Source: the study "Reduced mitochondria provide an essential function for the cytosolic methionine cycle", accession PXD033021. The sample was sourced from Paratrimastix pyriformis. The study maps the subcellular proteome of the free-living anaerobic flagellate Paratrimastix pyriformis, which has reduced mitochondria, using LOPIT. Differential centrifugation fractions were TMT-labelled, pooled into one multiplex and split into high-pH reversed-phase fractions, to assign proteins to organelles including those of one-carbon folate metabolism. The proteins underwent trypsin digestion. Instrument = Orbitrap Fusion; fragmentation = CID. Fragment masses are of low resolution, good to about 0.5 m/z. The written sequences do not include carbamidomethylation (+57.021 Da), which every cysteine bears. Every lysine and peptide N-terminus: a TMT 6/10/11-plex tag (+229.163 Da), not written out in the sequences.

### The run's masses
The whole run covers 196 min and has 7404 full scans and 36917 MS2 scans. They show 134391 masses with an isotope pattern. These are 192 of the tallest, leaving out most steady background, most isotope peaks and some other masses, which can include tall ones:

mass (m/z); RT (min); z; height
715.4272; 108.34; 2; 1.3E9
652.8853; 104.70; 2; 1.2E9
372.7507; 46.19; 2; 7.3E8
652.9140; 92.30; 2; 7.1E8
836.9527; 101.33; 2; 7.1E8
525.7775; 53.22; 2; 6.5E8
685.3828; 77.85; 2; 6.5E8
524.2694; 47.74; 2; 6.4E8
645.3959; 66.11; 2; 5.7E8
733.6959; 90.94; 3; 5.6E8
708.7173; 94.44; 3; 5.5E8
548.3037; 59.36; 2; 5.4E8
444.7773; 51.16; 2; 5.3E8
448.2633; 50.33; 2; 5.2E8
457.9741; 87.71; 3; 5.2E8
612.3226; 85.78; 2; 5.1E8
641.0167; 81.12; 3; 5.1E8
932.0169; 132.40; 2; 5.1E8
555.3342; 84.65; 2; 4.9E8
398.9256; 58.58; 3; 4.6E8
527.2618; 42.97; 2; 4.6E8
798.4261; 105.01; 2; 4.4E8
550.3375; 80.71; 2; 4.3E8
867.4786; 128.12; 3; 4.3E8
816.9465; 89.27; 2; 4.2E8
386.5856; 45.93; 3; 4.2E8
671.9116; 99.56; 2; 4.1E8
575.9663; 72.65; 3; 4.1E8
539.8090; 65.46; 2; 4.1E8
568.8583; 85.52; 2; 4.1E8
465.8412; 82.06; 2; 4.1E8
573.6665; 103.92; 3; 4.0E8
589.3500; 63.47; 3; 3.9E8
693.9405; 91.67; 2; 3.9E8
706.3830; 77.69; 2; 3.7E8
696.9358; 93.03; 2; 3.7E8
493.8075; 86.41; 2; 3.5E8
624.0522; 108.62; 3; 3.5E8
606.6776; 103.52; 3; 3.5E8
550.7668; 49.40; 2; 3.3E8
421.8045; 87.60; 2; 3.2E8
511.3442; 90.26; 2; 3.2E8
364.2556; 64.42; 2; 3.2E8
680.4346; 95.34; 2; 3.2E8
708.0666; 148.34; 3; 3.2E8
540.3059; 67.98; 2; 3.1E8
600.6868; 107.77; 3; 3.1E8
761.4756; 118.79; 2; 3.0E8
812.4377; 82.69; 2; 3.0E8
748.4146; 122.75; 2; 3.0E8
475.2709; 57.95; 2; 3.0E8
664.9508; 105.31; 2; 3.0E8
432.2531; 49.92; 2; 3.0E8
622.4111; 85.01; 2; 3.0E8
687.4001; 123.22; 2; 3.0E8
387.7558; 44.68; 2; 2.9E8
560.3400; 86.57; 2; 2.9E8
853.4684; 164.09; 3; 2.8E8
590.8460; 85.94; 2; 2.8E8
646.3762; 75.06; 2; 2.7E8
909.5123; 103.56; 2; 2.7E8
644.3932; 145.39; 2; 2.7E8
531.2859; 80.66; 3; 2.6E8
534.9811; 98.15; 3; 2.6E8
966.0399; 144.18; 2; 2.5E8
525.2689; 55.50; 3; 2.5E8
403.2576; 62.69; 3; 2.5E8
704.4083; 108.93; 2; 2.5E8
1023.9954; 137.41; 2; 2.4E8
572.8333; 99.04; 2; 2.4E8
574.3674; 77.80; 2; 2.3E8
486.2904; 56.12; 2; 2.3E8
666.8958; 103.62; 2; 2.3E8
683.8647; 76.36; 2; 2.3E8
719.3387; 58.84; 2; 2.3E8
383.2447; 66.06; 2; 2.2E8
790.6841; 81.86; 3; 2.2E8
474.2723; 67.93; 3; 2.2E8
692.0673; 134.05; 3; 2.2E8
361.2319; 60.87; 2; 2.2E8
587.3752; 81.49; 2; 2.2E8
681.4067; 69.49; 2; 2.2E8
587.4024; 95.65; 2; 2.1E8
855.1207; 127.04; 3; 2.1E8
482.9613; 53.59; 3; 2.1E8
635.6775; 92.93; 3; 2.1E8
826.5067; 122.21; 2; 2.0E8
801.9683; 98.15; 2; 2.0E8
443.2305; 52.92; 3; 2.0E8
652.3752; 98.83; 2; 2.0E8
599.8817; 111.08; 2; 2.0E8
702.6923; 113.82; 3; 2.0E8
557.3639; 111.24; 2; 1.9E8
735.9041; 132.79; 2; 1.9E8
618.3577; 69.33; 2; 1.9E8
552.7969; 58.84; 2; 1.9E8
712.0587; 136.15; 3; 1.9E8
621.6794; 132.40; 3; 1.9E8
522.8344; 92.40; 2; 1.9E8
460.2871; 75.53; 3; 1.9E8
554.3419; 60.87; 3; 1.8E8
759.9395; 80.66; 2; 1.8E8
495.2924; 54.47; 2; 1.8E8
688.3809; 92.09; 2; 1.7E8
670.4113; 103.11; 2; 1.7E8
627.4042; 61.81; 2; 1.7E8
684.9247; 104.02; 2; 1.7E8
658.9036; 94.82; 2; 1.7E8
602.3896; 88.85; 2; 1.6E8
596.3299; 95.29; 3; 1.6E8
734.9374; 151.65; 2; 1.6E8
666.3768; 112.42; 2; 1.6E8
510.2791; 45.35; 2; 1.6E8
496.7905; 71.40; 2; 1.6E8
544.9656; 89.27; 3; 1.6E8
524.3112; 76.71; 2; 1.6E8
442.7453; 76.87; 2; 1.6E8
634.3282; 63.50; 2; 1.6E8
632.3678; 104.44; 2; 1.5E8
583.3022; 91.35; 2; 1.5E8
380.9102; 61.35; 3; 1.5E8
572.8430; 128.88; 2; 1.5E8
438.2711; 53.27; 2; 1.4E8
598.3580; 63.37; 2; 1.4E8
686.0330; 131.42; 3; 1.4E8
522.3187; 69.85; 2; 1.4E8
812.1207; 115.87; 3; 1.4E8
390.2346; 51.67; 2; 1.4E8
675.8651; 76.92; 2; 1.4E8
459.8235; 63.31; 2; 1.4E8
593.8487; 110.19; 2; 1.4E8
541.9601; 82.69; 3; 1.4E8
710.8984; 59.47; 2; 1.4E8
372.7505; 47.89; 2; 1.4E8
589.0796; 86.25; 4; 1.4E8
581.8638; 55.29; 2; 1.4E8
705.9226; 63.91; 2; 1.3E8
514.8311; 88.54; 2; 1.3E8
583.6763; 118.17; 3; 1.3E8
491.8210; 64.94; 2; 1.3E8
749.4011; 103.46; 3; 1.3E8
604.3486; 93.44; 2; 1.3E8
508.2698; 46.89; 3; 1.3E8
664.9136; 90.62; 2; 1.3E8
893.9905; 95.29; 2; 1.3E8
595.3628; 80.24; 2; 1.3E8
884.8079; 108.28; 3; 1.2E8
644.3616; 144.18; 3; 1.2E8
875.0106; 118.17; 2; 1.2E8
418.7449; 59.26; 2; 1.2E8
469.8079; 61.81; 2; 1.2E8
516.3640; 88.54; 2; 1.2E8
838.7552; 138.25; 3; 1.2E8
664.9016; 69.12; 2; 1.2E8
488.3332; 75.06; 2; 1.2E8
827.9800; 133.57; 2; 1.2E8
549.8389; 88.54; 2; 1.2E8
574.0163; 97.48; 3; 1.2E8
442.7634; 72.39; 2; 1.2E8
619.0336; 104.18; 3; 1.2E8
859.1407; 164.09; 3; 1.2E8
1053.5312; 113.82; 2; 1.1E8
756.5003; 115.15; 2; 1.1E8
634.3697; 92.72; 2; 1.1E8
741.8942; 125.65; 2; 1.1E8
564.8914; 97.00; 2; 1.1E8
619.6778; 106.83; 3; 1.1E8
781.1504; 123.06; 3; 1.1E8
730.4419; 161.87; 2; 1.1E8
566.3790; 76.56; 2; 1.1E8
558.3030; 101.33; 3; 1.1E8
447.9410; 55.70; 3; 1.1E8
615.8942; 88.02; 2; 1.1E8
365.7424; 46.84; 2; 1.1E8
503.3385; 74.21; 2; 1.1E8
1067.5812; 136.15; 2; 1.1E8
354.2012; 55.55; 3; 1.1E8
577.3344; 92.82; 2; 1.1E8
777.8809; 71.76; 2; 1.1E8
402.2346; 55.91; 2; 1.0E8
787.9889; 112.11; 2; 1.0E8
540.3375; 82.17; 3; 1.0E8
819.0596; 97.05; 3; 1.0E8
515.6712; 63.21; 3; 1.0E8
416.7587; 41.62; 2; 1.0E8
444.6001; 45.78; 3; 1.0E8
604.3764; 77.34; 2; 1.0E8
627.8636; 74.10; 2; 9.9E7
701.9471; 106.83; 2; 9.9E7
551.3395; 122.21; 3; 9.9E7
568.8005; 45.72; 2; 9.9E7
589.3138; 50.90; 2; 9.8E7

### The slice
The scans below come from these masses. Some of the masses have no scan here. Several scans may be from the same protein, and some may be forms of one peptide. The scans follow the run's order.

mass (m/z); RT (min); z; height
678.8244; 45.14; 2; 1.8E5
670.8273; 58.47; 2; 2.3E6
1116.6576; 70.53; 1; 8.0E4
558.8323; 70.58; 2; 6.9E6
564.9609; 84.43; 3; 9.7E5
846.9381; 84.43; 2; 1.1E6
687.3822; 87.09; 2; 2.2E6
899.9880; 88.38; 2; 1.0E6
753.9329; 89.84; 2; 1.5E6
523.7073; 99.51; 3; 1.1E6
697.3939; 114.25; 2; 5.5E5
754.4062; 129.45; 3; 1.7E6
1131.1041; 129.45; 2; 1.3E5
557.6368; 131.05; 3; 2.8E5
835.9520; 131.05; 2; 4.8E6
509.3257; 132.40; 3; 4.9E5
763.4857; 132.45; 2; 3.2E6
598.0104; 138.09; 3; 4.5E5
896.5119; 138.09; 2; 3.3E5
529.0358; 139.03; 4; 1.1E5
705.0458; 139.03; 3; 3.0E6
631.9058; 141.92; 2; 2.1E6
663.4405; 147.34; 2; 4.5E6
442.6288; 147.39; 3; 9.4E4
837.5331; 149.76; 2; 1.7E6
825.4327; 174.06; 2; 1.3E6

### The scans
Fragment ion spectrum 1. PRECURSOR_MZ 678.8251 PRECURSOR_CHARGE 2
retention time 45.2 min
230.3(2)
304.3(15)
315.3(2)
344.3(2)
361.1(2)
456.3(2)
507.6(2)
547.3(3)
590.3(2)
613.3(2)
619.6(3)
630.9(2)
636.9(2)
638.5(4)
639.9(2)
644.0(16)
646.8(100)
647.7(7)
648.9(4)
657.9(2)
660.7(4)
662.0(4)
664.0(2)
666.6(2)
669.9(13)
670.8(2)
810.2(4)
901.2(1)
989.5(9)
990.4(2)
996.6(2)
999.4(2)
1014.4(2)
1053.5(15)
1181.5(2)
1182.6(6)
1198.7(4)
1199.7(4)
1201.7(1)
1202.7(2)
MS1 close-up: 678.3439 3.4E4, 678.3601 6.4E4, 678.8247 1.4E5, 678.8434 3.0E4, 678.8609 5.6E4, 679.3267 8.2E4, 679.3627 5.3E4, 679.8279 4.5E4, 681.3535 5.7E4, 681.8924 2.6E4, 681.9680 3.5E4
Top hit: NYM[Oxidation]AVNDER - 95%
Source protein: Multidrug resistance-associated protein (PAPYR_3321, A0ABQ8UMA8)
Ions assigned:
230.3(2) [unassigned]
304.3(15) [y2]
315.3(2) [unassigned]
344.3(2) [b1]
361.1(2) [unassigned]
456.3(2) [unassigned]
507.6(2) [unassigned]
547.3(3) [unassigned]
590.3(2) [unassigned]
613.3(2) [unassigned]
619.6(3) [unassigned]
630.9(2) [unassigned]
636.9(2) [unassigned]
638.5(4) [unassigned]
639.9(2) [unassigned]
644.0(16) [unassigned]
646.8(100) [unassigned]
647.7(7) [unassigned]
648.9(4) [unassigned]
657.9(2) [unassigned]
660.7(4) [unassigned]
662.0(4) [unassigned]
664.0(2) [unassigned]
666.6(2) [unassigned]
669.9(13) [parent-18^2]
670.8(2) [unassigned]
810.2(4) [unassigned]
901.2(1) [unassigned]
989.5(9) [unassigned]
990.4(2) [unassigned]
996.6(2) [unassigned]
999.4(2) [unassigned]
1014.4(2) [unassigned]
1053.5(15) [b7]
1181.5(2) [unassigned]
1182.6(6) [b8]
1198.7(4) [unassigned]
1199.7(4) [unassigned]
1201.7(1) [unassigned]
1202.7(2) [unassigned]

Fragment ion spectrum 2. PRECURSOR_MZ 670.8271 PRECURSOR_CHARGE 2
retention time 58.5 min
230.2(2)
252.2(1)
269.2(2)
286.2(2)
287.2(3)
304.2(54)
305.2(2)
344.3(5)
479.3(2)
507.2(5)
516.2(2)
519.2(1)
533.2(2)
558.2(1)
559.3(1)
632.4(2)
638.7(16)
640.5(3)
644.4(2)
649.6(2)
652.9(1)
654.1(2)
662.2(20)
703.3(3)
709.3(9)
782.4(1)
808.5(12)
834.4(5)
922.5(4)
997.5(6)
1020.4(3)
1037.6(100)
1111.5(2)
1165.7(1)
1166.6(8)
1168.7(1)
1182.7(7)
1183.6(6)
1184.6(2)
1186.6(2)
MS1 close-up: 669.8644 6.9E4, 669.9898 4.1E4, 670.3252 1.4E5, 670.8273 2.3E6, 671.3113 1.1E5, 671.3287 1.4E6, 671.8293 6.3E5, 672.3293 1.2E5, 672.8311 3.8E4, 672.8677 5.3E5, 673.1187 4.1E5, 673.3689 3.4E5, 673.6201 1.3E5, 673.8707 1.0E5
Relative to scan 1, this peptide measures about 16.00 Da lighter. Shared peaks include scan 1's b1 and y2. Moved by the same mass: scan 1's b7 to 1037.6, b8 to 1166.6.
Top hit: NYMAVNDER - 99%
Source protein: Multidrug resistance-associated protein (PAPYR_3321, A0ABQ8UMA8)
Ions assigned:
230.2(2) [unassigned]
252.2(1) [unassigned]
269.2(2) [unassigned]
286.2(2) [y2-18]
287.2(3) [y2-17]
304.2(54) [y2]
305.2(2) [unassigned]
344.3(5) [b1]
479.3(2) [a2]
507.2(5) [b2]
516.2(2) [unassigned]
519.2(1) [unassigned]
533.2(2) [unassigned]
558.2(1) [unassigned]
559.3(1) [unassigned]
632.4(2) [y5]
638.7(16) [unassigned]
640.5(3) [unassigned]
644.4(2) [unassigned]
649.6(2) [unassigned]
652.9(1) [unassigned]
654.1(2) [unassigned]
662.2(20) [parent-18^2]
703.3(3) [y6]
709.3(9) [b4]
782.4(1) [unassigned]
808.5(12) [b5]
834.4(5) [y7]
922.5(4) [b6]
997.5(6) [y8]
1020.4(3) [b7-17]
1037.6(100) [b7]
1111.5(2) [unassigned]
1165.7(1) [unassigned]
1166.6(8) [b8]
1168.7(1) [unassigned]
1182.7(7) [unassigned]
1183.6(6) [unassigned]
1184.6(2) [unassigned]
1186.6(2) [unassigned]

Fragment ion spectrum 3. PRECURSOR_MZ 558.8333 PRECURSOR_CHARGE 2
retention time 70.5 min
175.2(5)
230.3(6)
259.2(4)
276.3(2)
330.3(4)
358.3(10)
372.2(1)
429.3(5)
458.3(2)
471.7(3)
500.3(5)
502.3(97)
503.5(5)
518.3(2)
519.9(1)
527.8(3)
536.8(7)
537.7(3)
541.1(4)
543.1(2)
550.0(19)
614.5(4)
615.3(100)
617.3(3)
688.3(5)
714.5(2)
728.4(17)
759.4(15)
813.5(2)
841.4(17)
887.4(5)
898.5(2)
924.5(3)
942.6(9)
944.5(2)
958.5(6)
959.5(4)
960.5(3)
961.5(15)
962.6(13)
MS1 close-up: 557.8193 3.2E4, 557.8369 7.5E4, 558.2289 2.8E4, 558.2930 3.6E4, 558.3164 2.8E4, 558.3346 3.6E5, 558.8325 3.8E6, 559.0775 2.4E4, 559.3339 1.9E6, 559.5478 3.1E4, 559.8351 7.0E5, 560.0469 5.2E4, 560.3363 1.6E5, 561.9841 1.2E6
Top hit: QAADLLTR - 99%
Source protein: Narbonolide/10-deoxymethynolide synthase PikA1 (PAPYR_8948, A0ABQ8U9J5)
Ions assigned:
175.2(5) [y1]
230.3(6) [unassigned]
259.2(4) [y2-17]
276.3(2) [y2]
330.3(4) [a1]
358.3(10) [b1]
372.2(1) [y3-17]
429.3(5) [b2]
458.3(2) [unassigned]
471.7(3) [unassigned]
500.3(5) [b3]
502.3(97) [y4]
503.5(5) [unassigned]
518.3(2) [unassigned]
519.9(1) [unassigned]
527.8(3) [unassigned]
536.8(7) [unassigned]
537.7(3) [unassigned]
541.1(4) [unassigned]
543.1(2) [unassigned]
550.0(19) [parent-18^2]
614.5(4) [unassigned]
615.3(100) [b4]
617.3(3) [y5]
688.3(5) [y6]
714.5(2) [unassigned]
728.4(17) [b5]
759.4(15) [y7]
813.5(2) [a6]
841.4(17) [b6]
887.4(5) [unassigned]
898.5(2) [unassigned]
924.5(3) [b7-18]
942.6(9) [b7]
944.5(2) [unassigned]
958.5(6) [unassigned]
959.5(4) [unassigned]
960.5(3) [unassigned]
961.5(15) [unassigned]
962.6(13) [unassigned]

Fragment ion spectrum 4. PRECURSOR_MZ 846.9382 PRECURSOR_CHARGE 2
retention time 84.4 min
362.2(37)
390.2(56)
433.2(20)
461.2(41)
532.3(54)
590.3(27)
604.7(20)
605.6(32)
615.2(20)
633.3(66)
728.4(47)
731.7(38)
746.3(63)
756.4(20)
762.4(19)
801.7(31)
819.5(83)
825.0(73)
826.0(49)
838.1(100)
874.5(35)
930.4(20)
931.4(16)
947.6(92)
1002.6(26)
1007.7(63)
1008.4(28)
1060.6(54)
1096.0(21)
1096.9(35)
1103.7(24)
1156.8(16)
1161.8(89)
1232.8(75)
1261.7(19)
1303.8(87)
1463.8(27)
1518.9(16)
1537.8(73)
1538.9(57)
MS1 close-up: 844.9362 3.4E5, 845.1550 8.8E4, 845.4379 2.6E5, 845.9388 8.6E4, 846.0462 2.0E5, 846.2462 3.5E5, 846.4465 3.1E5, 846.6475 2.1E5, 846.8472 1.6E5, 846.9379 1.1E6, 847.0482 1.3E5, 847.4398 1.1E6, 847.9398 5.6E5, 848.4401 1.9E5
Top hit: CAATIQGATASWAR - 99%
Source protein: Narbonolide/10-deoxymethynolide synthase PikA1 (PAPYR_8948, A0ABQ8U9J5)
Ions assigned:
362.2(37) [a1]
390.2(56) [b1]
433.2(20) [a2]
461.2(41) [b2]
532.3(54) [b3]
590.3(27) [y5]
604.7(20) [unassigned]
605.6(32) [unassigned]
615.2(20) [b4-18]
633.3(66) [b4]
728.4(47) [b5-18]
731.7(38) [unassigned]
746.3(63) [b5]
756.4(20) [unassigned]
762.4(19) [y7]
801.7(31) [unassigned]
819.5(83) [y8]
825.0(73) [unassigned]
826.0(49) [unassigned]
838.1(100) [parent-18^2]
874.5(35) [b6]
930.4(20) [y9-17]
931.4(16) [unassigned]
947.6(92) [y9]
1002.6(26) [b8]
1007.7(63) [unassigned]
1008.4(28) [unassigned]
1060.6(54) [y10]
1096.0(21) [unassigned]
1096.9(35) [unassigned]
1103.7(24) [b9]
1156.8(16) [b10-18]
1161.8(89) [y11]
1232.8(75) [y12]
1261.7(19) [b11]
1303.8(87) [y13]
1463.8(27) [unassigned]
1518.9(16) [b13]
1537.8(73) [unassigned]
1538.9(57) [unassigned]

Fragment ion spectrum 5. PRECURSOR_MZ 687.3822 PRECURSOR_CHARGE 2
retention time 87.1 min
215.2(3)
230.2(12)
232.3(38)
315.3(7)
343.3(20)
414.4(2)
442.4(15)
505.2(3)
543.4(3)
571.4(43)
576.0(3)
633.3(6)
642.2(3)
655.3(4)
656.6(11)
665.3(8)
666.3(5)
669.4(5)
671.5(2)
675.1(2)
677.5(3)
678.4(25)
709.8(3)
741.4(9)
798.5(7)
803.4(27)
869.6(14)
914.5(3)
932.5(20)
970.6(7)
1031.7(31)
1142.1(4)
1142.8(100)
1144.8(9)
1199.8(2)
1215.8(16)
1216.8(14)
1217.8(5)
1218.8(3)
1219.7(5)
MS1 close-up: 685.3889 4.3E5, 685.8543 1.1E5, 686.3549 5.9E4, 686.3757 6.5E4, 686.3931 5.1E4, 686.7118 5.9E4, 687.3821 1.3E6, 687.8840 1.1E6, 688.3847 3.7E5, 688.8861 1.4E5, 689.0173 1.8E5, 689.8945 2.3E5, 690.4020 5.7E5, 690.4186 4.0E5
Top hit: LVELGGATGDGR - 99%
Source protein: Multidrug resistance-associated protein (PAPYR_3321, A0ABQ8UMA8)
Ions assigned:
215.2(3) [y2-17]
230.2(12) [unassigned]
232.3(38) [y2]
315.3(7) [a1]
343.3(20) [b1]
414.4(2) [a2]
442.4(15) [b2]
505.2(3) [y5]
543.4(3) [a3]
571.4(43) [b3]
576.0(3) [unassigned]
633.3(6) [y7]
642.2(3) [unassigned]
655.3(4) [unassigned]
656.6(11) [a4]
665.3(8) [unassigned]
666.3(5) [unassigned]
669.4(5) [unassigned]
671.5(2) [unassigned]
675.1(2) [unassigned]
677.5(3) [unassigned]
678.4(25) [parent-18^2]
709.8(3) [unassigned]
741.4(9) [b5]
798.5(7) [b6]
803.4(27) [y9]
869.6(14) [b7]
914.5(3) [y10-18]
932.5(20) [y10]
970.6(7) [b8]
1031.7(31) [y11]
1142.1(4) [unassigned]
1142.8(100) [b10]
1144.8(9) [unassigned]
1199.8(2) [b11]
1215.8(16) [unassigned]
1216.8(14) [unassigned]
1217.8(5) [unassigned]
1218.8(3) [unassigned]
1219.7(5) [unassigned]

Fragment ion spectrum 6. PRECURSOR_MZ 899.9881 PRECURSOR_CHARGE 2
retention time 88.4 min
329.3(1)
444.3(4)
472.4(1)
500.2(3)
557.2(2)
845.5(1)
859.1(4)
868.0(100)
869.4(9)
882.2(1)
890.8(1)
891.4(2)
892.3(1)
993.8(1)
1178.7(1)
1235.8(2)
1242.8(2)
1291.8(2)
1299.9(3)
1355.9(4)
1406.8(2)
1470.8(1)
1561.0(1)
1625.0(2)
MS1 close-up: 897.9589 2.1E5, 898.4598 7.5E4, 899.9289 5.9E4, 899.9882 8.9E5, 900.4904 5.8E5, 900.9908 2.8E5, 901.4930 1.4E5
Top hit: VGNPM[Oxidation]TGQVILPGDR - 90%
Source protein: Narbonolide/10-deoxymethynolide synthase PikA1 (PAPYR_8948, A0ABQ8U9J5)
Ions assigned:
329.3(1) [unassigned]
444.3(4) [y4]
472.4(1) [a3]
500.2(3) [b3]
557.2(2) [unassigned]
845.5(1) [b6]
859.1(4) [unassigned]
868.0(100) [unassigned]
869.4(9) [unassigned]
882.2(1) [unassigned]
890.8(1) [unassigned]
891.4(2) [unassigned]
892.3(1) [unassigned]
993.8(1) [unassigned]
1178.7(1) [unassigned]
1235.8(2) [unassigned]
1242.8(2) [b10]
1291.8(2) [unassigned]
1299.9(3) [y12]
1355.9(4) [b11]
1406.8(2) [unassigned]
1470.8(1) [y14]
1561.0(1) [unassigned]
1625.0(2) [b14]

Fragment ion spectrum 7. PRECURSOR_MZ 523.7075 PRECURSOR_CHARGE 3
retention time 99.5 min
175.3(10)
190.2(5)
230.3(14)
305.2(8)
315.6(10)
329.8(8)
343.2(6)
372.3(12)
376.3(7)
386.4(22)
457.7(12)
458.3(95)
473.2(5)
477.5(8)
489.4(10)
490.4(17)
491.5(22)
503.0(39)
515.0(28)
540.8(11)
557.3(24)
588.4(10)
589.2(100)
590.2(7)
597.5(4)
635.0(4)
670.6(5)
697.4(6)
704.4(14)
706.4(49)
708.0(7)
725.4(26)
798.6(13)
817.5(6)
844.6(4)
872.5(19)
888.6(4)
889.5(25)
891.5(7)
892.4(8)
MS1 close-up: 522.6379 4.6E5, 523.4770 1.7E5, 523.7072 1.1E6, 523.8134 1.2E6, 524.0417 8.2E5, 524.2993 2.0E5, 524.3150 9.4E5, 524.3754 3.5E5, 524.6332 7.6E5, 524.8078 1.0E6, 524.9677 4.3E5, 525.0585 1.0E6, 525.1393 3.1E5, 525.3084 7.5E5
Top hit: AKLPLVLK - 99%
Source protein: Multidrug resistance-associated protein (PAPYR_3321, A0ABQ8UMA8)
Ions assigned:
175.3(10) [unassigned]
190.2(5) [unassigned]
230.3(14) [unassigned]
305.2(8) [unassigned]
315.6(10) [unassigned]
329.8(8) [b2^2]
343.2(6) [unassigned]
372.3(12) [unassigned]
376.3(7) [y1]
386.4(22) [b3^2]
457.7(12) [unassigned]
458.3(95) [unassigned]
473.2(5) [unassigned]
477.5(8) [unassigned]
489.4(10) [y2]
490.4(17) [unassigned]
491.5(22) [b5^2]
503.0(39) [unassigned]
515.0(28) [unassigned]
540.8(11) [b6^2]
557.3(24) [unassigned]
588.4(10) [y3]
589.2(100) [unassigned]
590.2(7) [unassigned]
597.5(4) [b7^2]
635.0(4) [y7^2]
670.6(5) [unassigned]
697.4(6) [unassigned]
704.4(14) [unassigned]
706.4(49) [unassigned]
708.0(7) [unassigned]
725.4(26) [unassigned]
798.6(13) [y5]
817.5(6) [unassigned]
844.6(4) [unassigned]
872.5(19) [unassigned]
888.6(4) [unassigned]
889.5(25) [unassigned]
891.5(7) [unassigned]
892.4(8) [unassigned]

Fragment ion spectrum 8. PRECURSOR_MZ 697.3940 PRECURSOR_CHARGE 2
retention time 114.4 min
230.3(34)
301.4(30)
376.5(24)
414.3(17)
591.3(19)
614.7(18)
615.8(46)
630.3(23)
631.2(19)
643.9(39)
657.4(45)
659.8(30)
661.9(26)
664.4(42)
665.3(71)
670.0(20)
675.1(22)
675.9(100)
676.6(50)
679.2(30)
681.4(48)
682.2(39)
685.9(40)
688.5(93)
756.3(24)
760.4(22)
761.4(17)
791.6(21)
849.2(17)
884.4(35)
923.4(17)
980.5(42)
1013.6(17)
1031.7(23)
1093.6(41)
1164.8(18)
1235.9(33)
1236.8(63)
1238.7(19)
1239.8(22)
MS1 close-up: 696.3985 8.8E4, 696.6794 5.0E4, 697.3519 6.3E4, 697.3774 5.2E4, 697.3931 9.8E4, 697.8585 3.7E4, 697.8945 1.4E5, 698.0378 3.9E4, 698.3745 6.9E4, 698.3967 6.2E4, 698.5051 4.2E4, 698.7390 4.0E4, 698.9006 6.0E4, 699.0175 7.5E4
Top hit: ALGWVQFSTR - 99%
Source protein: Multidrug resistance-associated protein (PAPYR_3321, A0ABQ8UMA8)
Ions assigned:
230.3(34) [unassigned]
301.4(30) [b1]
376.5(24) [unassigned]
414.3(17) [b2]
591.3(19) [unassigned]
614.7(18) [unassigned]
615.8(46) [unassigned]
630.3(23) [unassigned]
631.2(19) [unassigned]
643.9(39) [unassigned]
657.4(45) [b4]
659.8(30) [unassigned]
661.9(26) [unassigned]
664.4(42) [unassigned]
665.3(71) [unassigned]
670.0(20) [unassigned]
675.1(22) [unassigned]
675.9(100) [unassigned]
676.6(50) [unassigned]
679.2(30) [unassigned]
681.4(48) [unassigned]
682.2(39) [unassigned]
685.9(40) [unassigned]
688.5(93) [parent-18^2]
756.3(24) [b5]
760.4(22) [unassigned]
761.4(17) [unassigned]
791.6(21) [unassigned]
849.2(17) [unassigned]
884.4(35) [b6]
923.4(17) [y7]
980.5(42) [y8]
1013.6(17) [b7-18]
1031.7(23) [b7]
1093.6(41) [y9]
1164.8(18) [unassigned]
1235.9(33) [unassigned]
1236.8(63) [unassigned]
1238.7(19) [unassigned]
1239.8(22) [unassigned]

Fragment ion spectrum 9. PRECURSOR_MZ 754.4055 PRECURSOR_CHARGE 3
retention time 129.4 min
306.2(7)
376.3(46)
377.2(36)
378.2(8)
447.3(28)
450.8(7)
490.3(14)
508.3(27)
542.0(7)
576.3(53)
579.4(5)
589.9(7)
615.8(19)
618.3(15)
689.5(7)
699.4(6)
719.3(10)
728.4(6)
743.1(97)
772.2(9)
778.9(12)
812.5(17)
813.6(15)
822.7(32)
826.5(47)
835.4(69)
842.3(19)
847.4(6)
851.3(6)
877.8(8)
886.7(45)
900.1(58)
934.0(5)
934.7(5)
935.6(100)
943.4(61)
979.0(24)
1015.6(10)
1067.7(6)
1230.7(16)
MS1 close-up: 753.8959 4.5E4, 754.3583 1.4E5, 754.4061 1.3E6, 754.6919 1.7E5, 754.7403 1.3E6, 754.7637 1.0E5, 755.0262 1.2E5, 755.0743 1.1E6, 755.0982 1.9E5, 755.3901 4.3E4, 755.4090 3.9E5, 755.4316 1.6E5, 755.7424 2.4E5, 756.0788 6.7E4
Top hit: AALTLISEEEQQTGAIAMR - 90%
Source protein: Multidrug resistance-associated protein (PAPYR_3321, A0ABQ8UMA8)
Ions assigned:
306.2(7) [y2]
376.3(46) [unassigned]
377.2(36) [y3]
378.2(8) [y3+i]
447.3(28) [unassigned]
450.8(7) [unassigned]
490.3(14) [y4]
508.3(27) [unassigned]
542.0(7) [unassigned]
576.3(53) [unassigned]
579.4(5) [b9^2]
589.9(7) [unassigned]
615.8(19) [unassigned]
618.3(15) [y6]
689.5(7) [unassigned]
699.4(6) [b5]
719.3(10) [y7]
728.4(6) [unassigned]
743.1(97) [unassigned]
772.2(9) [b12^2]
778.9(12) [unassigned]
812.5(17) [b6]
813.6(15) [unassigned]
822.7(32) [b13^2]
826.5(47) [unassigned]
835.4(69) [unassigned]
842.3(19) [unassigned]
847.4(6) [y8]
851.3(6) [b14^2]
877.8(8) [unassigned]
886.7(45) [b15^2]
900.1(58) [unassigned]
934.0(5) [b16-18^2]
934.7(5) [unassigned]
935.6(100) [unassigned]
943.4(61) [b16^2]
979.0(24) [b17^2]
1015.6(10) [unassigned]
1067.7(6) [unassigned]
1230.7(16) [unassigned]

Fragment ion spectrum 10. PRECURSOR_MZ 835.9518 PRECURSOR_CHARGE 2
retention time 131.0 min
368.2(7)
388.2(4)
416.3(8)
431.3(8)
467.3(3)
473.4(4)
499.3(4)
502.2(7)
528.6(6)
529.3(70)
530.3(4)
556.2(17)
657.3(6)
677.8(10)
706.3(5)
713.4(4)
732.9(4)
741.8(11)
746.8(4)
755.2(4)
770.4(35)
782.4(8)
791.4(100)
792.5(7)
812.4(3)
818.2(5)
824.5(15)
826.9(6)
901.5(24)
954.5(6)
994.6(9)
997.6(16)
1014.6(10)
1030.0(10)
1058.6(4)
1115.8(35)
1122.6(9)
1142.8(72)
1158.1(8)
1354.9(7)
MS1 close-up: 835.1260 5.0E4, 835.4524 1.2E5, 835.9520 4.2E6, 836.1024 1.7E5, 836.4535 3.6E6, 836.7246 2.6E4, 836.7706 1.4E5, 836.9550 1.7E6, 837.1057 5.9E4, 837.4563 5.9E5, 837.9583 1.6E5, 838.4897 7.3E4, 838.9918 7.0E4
Top hit: DALPGSPFTPAAQVA - 99%
Source protein: Narbonolide/10-deoxymethynolide synthase PikA1 (PAPYR_8948, A0ABQ8U9J5)
Ions assigned:
368.2(7) [unassigned]
388.2(4) [unassigned]
416.3(8) [b2]
431.3(8) [unassigned]
467.3(3) [unassigned]
473.4(4) [unassigned]
499.3(4) [unassigned]
502.2(7) [unassigned]
528.6(6) [unassigned]
529.3(70) [b3]
530.3(4) [b3+i]
556.2(17) [y6]
657.3(6) [y7]
677.8(10) [unassigned]
706.3(5) [unassigned]
713.4(4) [unassigned]
732.9(4) [unassigned]
741.8(11) [unassigned]
746.8(4) [unassigned]
755.2(4) [unassigned]
770.4(35) [b6]
782.4(8) [unassigned]
791.4(100) [unassigned]
792.5(7) [unassigned]
812.4(3) [unassigned]
818.2(5) [unassigned]
824.5(15) [unassigned]
826.9(6) [parent-18^2]
901.5(24) [y9]
954.5(6) [unassigned]
994.6(9) [unassigned]
997.6(16) [b8-17]
1014.6(10) [b8]
1030.0(10) [unassigned]
1058.6(4) [unassigned]
1115.8(35) [b9]
1122.6(9) [unassigned]
1142.8(72) [y12]
1158.1(8) [unassigned]
1354.9(7) [b12]

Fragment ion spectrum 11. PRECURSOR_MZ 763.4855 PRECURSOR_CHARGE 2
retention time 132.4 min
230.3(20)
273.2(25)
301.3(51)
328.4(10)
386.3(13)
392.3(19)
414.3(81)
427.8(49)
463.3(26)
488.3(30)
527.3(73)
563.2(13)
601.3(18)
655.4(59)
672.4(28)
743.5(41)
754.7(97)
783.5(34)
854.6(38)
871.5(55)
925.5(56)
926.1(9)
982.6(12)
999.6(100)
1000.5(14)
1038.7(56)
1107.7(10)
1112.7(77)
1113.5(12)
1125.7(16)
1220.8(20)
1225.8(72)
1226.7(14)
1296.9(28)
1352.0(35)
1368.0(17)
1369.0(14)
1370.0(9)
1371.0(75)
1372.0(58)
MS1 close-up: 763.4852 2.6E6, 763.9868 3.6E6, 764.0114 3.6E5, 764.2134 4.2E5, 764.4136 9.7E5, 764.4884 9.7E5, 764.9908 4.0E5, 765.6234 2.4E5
Top hit: ALLQQAAISLIR - 99%
Source protein: Narbonolide/10-deoxymethynolide synthase PikA1 (PAPYR_8948, A0ABQ8U9J5)
Ions assigned:
230.3(20) [unassigned]
273.2(25) [a1]
301.3(51) [b1]
328.4(10) [unassigned]
386.3(13) [a2]
392.3(19) [unassigned]
414.3(81) [b2]
427.8(49) [unassigned]
463.3(26) [unassigned]
488.3(30) [y4]
527.3(73) [b3]
563.2(13) [unassigned]
601.3(18) [y5]
655.4(59) [b4]
672.4(28) [y6]
743.5(41) [y7]
754.7(97) [parent-18^2]
783.5(34) [b5]
854.6(38) [b6]
871.5(55) [y8]
925.5(56) [b7]
926.1(9) [unassigned]
982.6(12) [y9-17]
999.6(100) [y9]
1000.5(14) [y9+i]
1038.7(56) [b8]
1107.7(10) [b9-18]
1112.7(77) [y10]
1113.5(12) [unassigned]
1125.7(16) [b9]
1220.8(20) [b10-18]
1225.8(72) [y11]
1226.7(14) [y11+i]
1296.9(28) [unassigned]
1352.0(35) [b11]
1368.0(17) [unassigned]
1369.0(14) [unassigned]
1370.0(9) [unassigned]
1371.0(75) [unassigned]
1372.0(58) [unassigned]

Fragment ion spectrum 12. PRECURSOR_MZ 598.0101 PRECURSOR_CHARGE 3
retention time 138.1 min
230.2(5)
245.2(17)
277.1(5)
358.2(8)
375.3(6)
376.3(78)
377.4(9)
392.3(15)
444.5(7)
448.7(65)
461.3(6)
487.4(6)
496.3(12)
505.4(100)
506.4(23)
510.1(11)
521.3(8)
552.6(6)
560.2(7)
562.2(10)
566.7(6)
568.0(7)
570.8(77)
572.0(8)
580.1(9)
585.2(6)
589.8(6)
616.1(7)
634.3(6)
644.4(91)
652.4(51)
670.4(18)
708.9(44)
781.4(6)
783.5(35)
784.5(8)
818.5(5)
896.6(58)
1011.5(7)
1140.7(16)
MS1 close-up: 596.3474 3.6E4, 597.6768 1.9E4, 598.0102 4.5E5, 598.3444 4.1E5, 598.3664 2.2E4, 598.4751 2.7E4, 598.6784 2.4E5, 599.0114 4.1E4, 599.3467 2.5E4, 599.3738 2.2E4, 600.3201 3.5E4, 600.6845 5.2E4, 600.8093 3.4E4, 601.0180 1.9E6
Top hit: ITPELLDEFEK - 99%
Source protein: Narbonolide/10-deoxymethynolide synthase PikA1 (PAPYR_8948, A0ABQ8U9J5)
Ions assigned:
230.2(5) [unassigned]
245.2(17) [unassigned]
277.1(5) [unassigned]
358.2(8) [unassigned]
375.3(6) [unassigned]
376.3(78) [y1]
377.4(9) [y1+i]
392.3(15) [b5^2]
444.5(7) [b2]
448.7(65) [y5^2 or b6^2]
461.3(6) [unassigned]
487.4(6) [y2-18]
496.3(12) [y6-18^2]
505.4(100) [y2]
506.4(23) [unassigned]
510.1(11) [unassigned]
521.3(8) [unassigned]
552.6(6) [unassigned]
560.2(7) [unassigned]
562.2(10) [y7^2 or b8-18^2]
566.7(6) [unassigned]
568.0(7) [unassigned]
570.8(77) [b8^2]
572.0(8) [unassigned]
580.1(9) [unassigned]
585.2(6) [unassigned]
589.8(6) [unassigned]
616.1(7) [unassigned]
634.3(6) [unassigned]
644.4(91) [b9^2]
652.4(51) [y3]
670.4(18) [b4]
708.9(44) [b10^2]
781.4(6) [y4]
783.5(35) [b5]
784.5(8) [b5+i]
818.5(5) [unassigned]
896.6(58) [b6]
1011.5(7) [b7]
1140.7(16) [b8]

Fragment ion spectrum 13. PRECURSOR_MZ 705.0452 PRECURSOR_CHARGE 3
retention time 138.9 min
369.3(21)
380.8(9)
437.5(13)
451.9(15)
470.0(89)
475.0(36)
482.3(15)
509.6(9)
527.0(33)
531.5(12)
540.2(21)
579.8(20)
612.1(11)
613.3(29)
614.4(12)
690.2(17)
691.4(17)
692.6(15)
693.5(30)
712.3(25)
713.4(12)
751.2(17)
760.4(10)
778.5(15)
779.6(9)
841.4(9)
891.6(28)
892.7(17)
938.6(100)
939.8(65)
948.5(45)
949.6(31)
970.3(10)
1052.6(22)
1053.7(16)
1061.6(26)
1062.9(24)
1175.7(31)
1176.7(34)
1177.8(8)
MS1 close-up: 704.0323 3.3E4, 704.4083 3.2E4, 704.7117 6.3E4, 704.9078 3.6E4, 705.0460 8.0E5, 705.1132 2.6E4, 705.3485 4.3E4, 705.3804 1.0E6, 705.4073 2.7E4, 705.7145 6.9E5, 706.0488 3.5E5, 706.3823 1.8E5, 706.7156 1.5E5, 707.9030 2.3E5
Top hit: FWQSLGLNPEVMIGHR - 99%
Source protein: Narbonolide/10-deoxymethynolide synthase PikA1 (PAPYR_8948, A0ABQ8U9J5)
Ions assigned:
369.3(21) [y3]
380.8(9) [unassigned]
437.5(13) [unassigned]
451.9(15) [unassigned]
470.0(89) [y8^2]
475.0(36) [y13^3 or b6^2]
482.3(15) [y4]
509.6(9) [unassigned]
527.0(33) [y9^2]
531.5(12) [b7^2]
540.2(21) [unassigned]
579.8(20) [unassigned]
612.1(11) [y11^2]
613.3(29) [y5]
614.4(12) [y5+i]
690.2(17) [unassigned]
691.4(17) [b3]
692.6(15) [unassigned]
693.5(30) [unassigned]
712.3(25) [y6 or y13^2]
713.4(12) [unassigned]
751.2(17) [b11^2]
760.4(10) [b4-18]
778.5(15) [b4]
779.6(9) [b4+i]
841.4(9) [y7]
891.6(28) [b5]
892.7(17) [b5+i]
938.6(100) [y8]
939.8(65) [unassigned]
948.5(45) [b6]
949.6(31) [b6+i]
970.3(10) [b15^2]
1052.6(22) [y9]
1053.7(16) [y9+i]
1061.6(26) [b7]
1062.9(24) [unassigned]
1175.7(31) [b8]
1176.7(34) [unassigned]
1177.8(8) [unassigned]

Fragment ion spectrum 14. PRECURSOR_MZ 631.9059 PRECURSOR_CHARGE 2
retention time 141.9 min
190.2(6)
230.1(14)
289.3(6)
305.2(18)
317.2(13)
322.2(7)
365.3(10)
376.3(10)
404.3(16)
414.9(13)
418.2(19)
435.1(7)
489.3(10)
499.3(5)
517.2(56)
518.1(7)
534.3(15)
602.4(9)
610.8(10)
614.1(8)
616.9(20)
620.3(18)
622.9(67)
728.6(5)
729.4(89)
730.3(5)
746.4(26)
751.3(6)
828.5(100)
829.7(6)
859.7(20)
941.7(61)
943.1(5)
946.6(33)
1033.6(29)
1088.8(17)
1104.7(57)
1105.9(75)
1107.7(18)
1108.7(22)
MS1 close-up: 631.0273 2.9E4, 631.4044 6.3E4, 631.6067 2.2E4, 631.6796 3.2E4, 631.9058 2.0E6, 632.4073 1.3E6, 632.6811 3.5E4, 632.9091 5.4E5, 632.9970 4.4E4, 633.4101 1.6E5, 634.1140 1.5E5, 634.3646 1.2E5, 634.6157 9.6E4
Top hit: SSLLVVLFR - 99%
Source protein: Multidrug resistance-associated protein (PAPYR_3321, A0ABQ8UMA8)
Ions assigned:
190.2(6) [unassigned]
230.1(14) [unassigned]
289.3(6) [a1]
305.2(18) [y2-17]
317.2(13) [b1]
322.2(7) [y2]
365.3(10) [unassigned]
376.3(10) [a2]
404.3(16) [b2]
414.9(13) [unassigned]
418.2(19) [y3-17]
435.1(7) [y3]
489.3(10) [a3]
499.3(5) [b3-18]
517.2(56) [b3]
518.1(7) [b3+i]
534.3(15) [y4]
602.4(9) [a4]
610.8(10) [unassigned]
614.1(8) [unassigned]
616.9(20) [unassigned]
620.3(18) [unassigned]
622.9(67) [parent-18^2]
728.6(5) [y6-18]
729.4(89) [b5]
730.3(5) [b5+i]
746.4(26) [y6]
751.3(6) [unassigned]
828.5(100) [b6]
829.7(6) [b6+i]
859.7(20) [y7]
941.7(61) [b7]
943.1(5) [unassigned]
946.6(33) [y8]
1033.6(29) [unassigned]
1088.8(17) [b8]
1104.7(57) [unassigned]
1105.9(75) [unassigned]
1107.7(18) [unassigned]
1108.7(22) [unassigned]

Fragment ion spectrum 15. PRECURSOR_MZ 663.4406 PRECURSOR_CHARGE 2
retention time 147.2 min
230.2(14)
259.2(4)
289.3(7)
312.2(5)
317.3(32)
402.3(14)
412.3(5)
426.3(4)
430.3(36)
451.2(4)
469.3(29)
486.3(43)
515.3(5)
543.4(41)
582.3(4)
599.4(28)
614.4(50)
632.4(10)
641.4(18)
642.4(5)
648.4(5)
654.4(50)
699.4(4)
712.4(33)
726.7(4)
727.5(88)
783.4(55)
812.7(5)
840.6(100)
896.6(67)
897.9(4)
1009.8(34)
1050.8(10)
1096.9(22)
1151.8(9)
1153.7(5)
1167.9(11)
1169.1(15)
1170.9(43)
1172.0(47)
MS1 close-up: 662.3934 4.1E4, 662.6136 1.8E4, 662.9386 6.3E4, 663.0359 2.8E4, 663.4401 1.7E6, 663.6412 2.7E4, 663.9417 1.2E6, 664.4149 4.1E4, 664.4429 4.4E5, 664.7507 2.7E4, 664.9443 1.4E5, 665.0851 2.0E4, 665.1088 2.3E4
Top hit: SILALLPLTR - 99%
Source protein: Narbonolide/10-deoxymethynolide synthase PikA1 (PAPYR_8948, A0ABQ8U9J5)
Ions assigned:
230.2(14) [unassigned]
259.2(4) [y2-17]
289.3(7) [a1]
312.2(5) [unassigned]
317.3(32) [b1]
402.3(14) [a2]
412.3(5) [b2-18]
426.3(4) [unassigned]
430.3(36) [b2]
451.2(4) [unassigned]
469.3(29) [y4-17]
486.3(43) [y4]
515.3(5) [a3]
543.4(41) [b3]
582.3(4) [y5-17]
599.4(28) [y5]
614.4(50) [b4]
632.4(10) [unassigned]
641.4(18) [unassigned]
642.4(5) [unassigned]
648.4(5) [unassigned]
654.4(50) [parent-18^2]
699.4(4) [a5]
712.4(33) [y6]
726.7(4) [unassigned]
727.5(88) [b5]
783.4(55) [y7]
812.7(5) [a6]
840.6(100) [b6]
896.6(67) [y8]
897.9(4) [unassigned]
1009.8(34) [y9]
1050.8(10) [b8]
1096.9(22) [unassigned]
1151.8(9) [b9]
1153.7(5) [unassigned]
1167.9(11) [unassigned]
1169.1(15) [unassigned]
1170.9(43) [unassigned]
1172.0(47) [unassigned]

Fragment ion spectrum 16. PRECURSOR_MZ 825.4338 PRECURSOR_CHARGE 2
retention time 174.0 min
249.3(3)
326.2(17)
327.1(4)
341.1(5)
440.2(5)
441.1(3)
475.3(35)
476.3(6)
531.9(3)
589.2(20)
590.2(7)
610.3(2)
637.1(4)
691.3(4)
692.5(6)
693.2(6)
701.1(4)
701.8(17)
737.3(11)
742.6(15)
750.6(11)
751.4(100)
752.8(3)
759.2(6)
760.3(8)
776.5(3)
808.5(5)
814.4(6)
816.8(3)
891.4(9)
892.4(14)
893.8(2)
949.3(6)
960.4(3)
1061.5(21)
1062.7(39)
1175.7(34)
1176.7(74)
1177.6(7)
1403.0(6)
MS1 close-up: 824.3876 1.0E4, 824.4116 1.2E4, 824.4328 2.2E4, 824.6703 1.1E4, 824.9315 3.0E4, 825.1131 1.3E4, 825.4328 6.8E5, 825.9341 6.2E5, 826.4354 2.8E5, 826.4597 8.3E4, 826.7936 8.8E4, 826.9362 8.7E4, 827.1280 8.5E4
Relative to scan 13, the neutral mass is about 463.26 Da lighter. Recurring here: that scan's b3, b5, b7 and b8. Moved by the same mass: that scan's y8 to 475.3 (y4 here), y9 to 589.2 (y5 here).
Top hit: FWQSLGLNPEVM - 70%
Source protein: Narbonolide/10-deoxymethynolide synthase PikA1 (PAPYR_8948, A0ABQ8U9J5), if the peptide is right
Ions assigned:
249.3(3) [unassigned]
326.2(17) [unassigned]
327.1(4) [unassigned]
341.1(5) [unassigned]
440.2(5) [unassigned]
441.1(3) [unassigned]
475.3(35) [y4]
476.3(6) [y4+i]
531.9(3) [unassigned]
589.2(20) [y5]
590.2(7) [y5+i]
610.3(2) [unassigned]
637.1(4) [unassigned]
691.3(4) [b3]
692.5(6) [unassigned]
693.2(6) [unassigned]
701.1(4) [unassigned]
701.8(17) [unassigned]
737.3(11) [unassigned]
742.6(15) [unassigned]
750.6(11) [unassigned]
751.4(100) [unassigned]
752.8(3) [unassigned]
759.2(6) [y7]
760.3(8) [b4-18]
776.5(3) [unassigned]
808.5(5) [unassigned]
814.4(6) [unassigned]
816.8(3) [unassigned]
891.4(9) [b5]
892.4(14) [unassigned]
893.8(2) [unassigned]
949.3(6) [unassigned]
960.4(3) [unassigned]
1061.5(21) [b7]
1062.7(39) [unassigned]
1175.7(34) [b8]
1176.7(74) [unassigned]
1177.6(7) [unassigned]
1403.0(6) [unassigned]

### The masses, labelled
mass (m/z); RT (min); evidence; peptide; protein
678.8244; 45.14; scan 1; NYM[Oxidation]AVNDER; Multidrug resistance-associated protein (A0ABQ8UMA8)
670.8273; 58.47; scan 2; NYMAVNDER; Multidrug resistance-associated protein (A0ABQ8UMA8)
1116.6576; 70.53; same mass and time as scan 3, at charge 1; QAADLLTR; Narbonolide/10-deoxymethynolide synthase PikA1 (A0ABQ8U9J5)
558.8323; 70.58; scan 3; QAADLLTR; Narbonolide/10-deoxymethynolide synthase PikA1 (A0ABQ8U9J5)
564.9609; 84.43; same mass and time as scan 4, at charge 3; CAATIQGATASWAR; Narbonolide/10-deoxymethynolide synthase PikA1 (A0ABQ8U9J5)
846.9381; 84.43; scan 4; CAATIQGATASWAR; Narbonolide/10-deoxymethynolide synthase PikA1 (A0ABQ8U9J5)
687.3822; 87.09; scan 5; LVELGGATGDGR; Multidrug resistance-associated protein (A0ABQ8UMA8)
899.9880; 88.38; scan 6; VGNPM[Oxidation]TGQVILPGDR; Narbonolide/10-deoxymethynolide synthase PikA1 (A0ABQ8U9J5)
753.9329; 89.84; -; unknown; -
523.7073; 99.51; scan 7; AKLPLVLK; Multidrug resistance-associated protein (A0ABQ8UMA8)
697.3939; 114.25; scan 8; ALGWVQFSTR; Multidrug resistance-associated protein (A0ABQ8UMA8)
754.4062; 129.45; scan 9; AALTLISEEEQQTGAIAMR; Multidrug resistance-associated protein (A0ABQ8UMA8)
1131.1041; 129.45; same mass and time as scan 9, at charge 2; AALTLISEEEQQTGAIAMR; Multidrug resistance-associated protein (A0ABQ8UMA8)
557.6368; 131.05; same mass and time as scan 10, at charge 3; DALPGSPFTPAAQVA; Narbonolide/10-deoxymethynolide synthase PikA1 (A0ABQ8U9J5)
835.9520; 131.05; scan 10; DALPGSPFTPAAQVA; Narbonolide/10-deoxymethynolide synthase PikA1 (A0ABQ8U9J5)
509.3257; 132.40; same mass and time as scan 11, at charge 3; ALLQQAAISLIR; Narbonolide/10-deoxymethynolide synthase PikA1 (A0ABQ8U9J5)
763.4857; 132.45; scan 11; ALLQQAAISLIR; Narbonolide/10-deoxymethynolide synthase PikA1 (A0ABQ8U9J5)
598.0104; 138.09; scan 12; ITPELLDEFEK; Narbonolide/10-deoxymethynolide synthase PikA1 (A0ABQ8U9J5)
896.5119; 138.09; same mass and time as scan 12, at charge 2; ITPELLDEFEK; Narbonolide/10-deoxymethynolide synthase PikA1 (A0ABQ8U9J5)
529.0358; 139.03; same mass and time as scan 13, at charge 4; FWQSLGLNPEVMIGHR; Narbonolide/10-deoxymethynolide synthase PikA1 (A0ABQ8U9J5)
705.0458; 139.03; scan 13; FWQSLGLNPEVMIGHR; Narbonolide/10-deoxymethynolide synthase PikA1 (A0ABQ8U9J5)
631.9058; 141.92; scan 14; SSLLVVLFR; Multidrug resistance-associated protein (A0ABQ8UMA8)
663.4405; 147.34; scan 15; SILALLPLTR; Narbonolide/10-deoxymethynolide synthase PikA1 (A0ABQ8U9J5)
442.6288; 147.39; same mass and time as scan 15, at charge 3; SILALLPLTR; Narbonolide/10-deoxymethynolide synthase PikA1 (A0ABQ8U9J5)
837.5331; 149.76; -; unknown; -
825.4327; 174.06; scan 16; FWQSLGLNPEVM (uncertain); Narbonolide/10-deoxymethynolide synthase PikA1 (A0ABQ8U9J5), if the peptide is right

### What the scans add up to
- Scans 1, 2, 5, 7, 8, 9 and 14: 6 peptides of Multidrug resistance-associated protein (PAPYR_3321, A0ABQ8UMA8). These scans cover residues 354-362, 923-941, 1013-1022, 1254-1261 and 1284-1304 of its 1503 residues.
- Scans 3, 4, 6, 10, 11, 12, 13 and 15: 8 peptides of Narbonolide/10-deoxymethynolide synthase PikA1 (PAPYR_8948, A0ABQ8U9J5). These scans cover residues 103-114, 255-279, 360-373, 383-390, 511-526, 631-641 and 657-671 of its 17079 residues. Scan 16 may belong here too.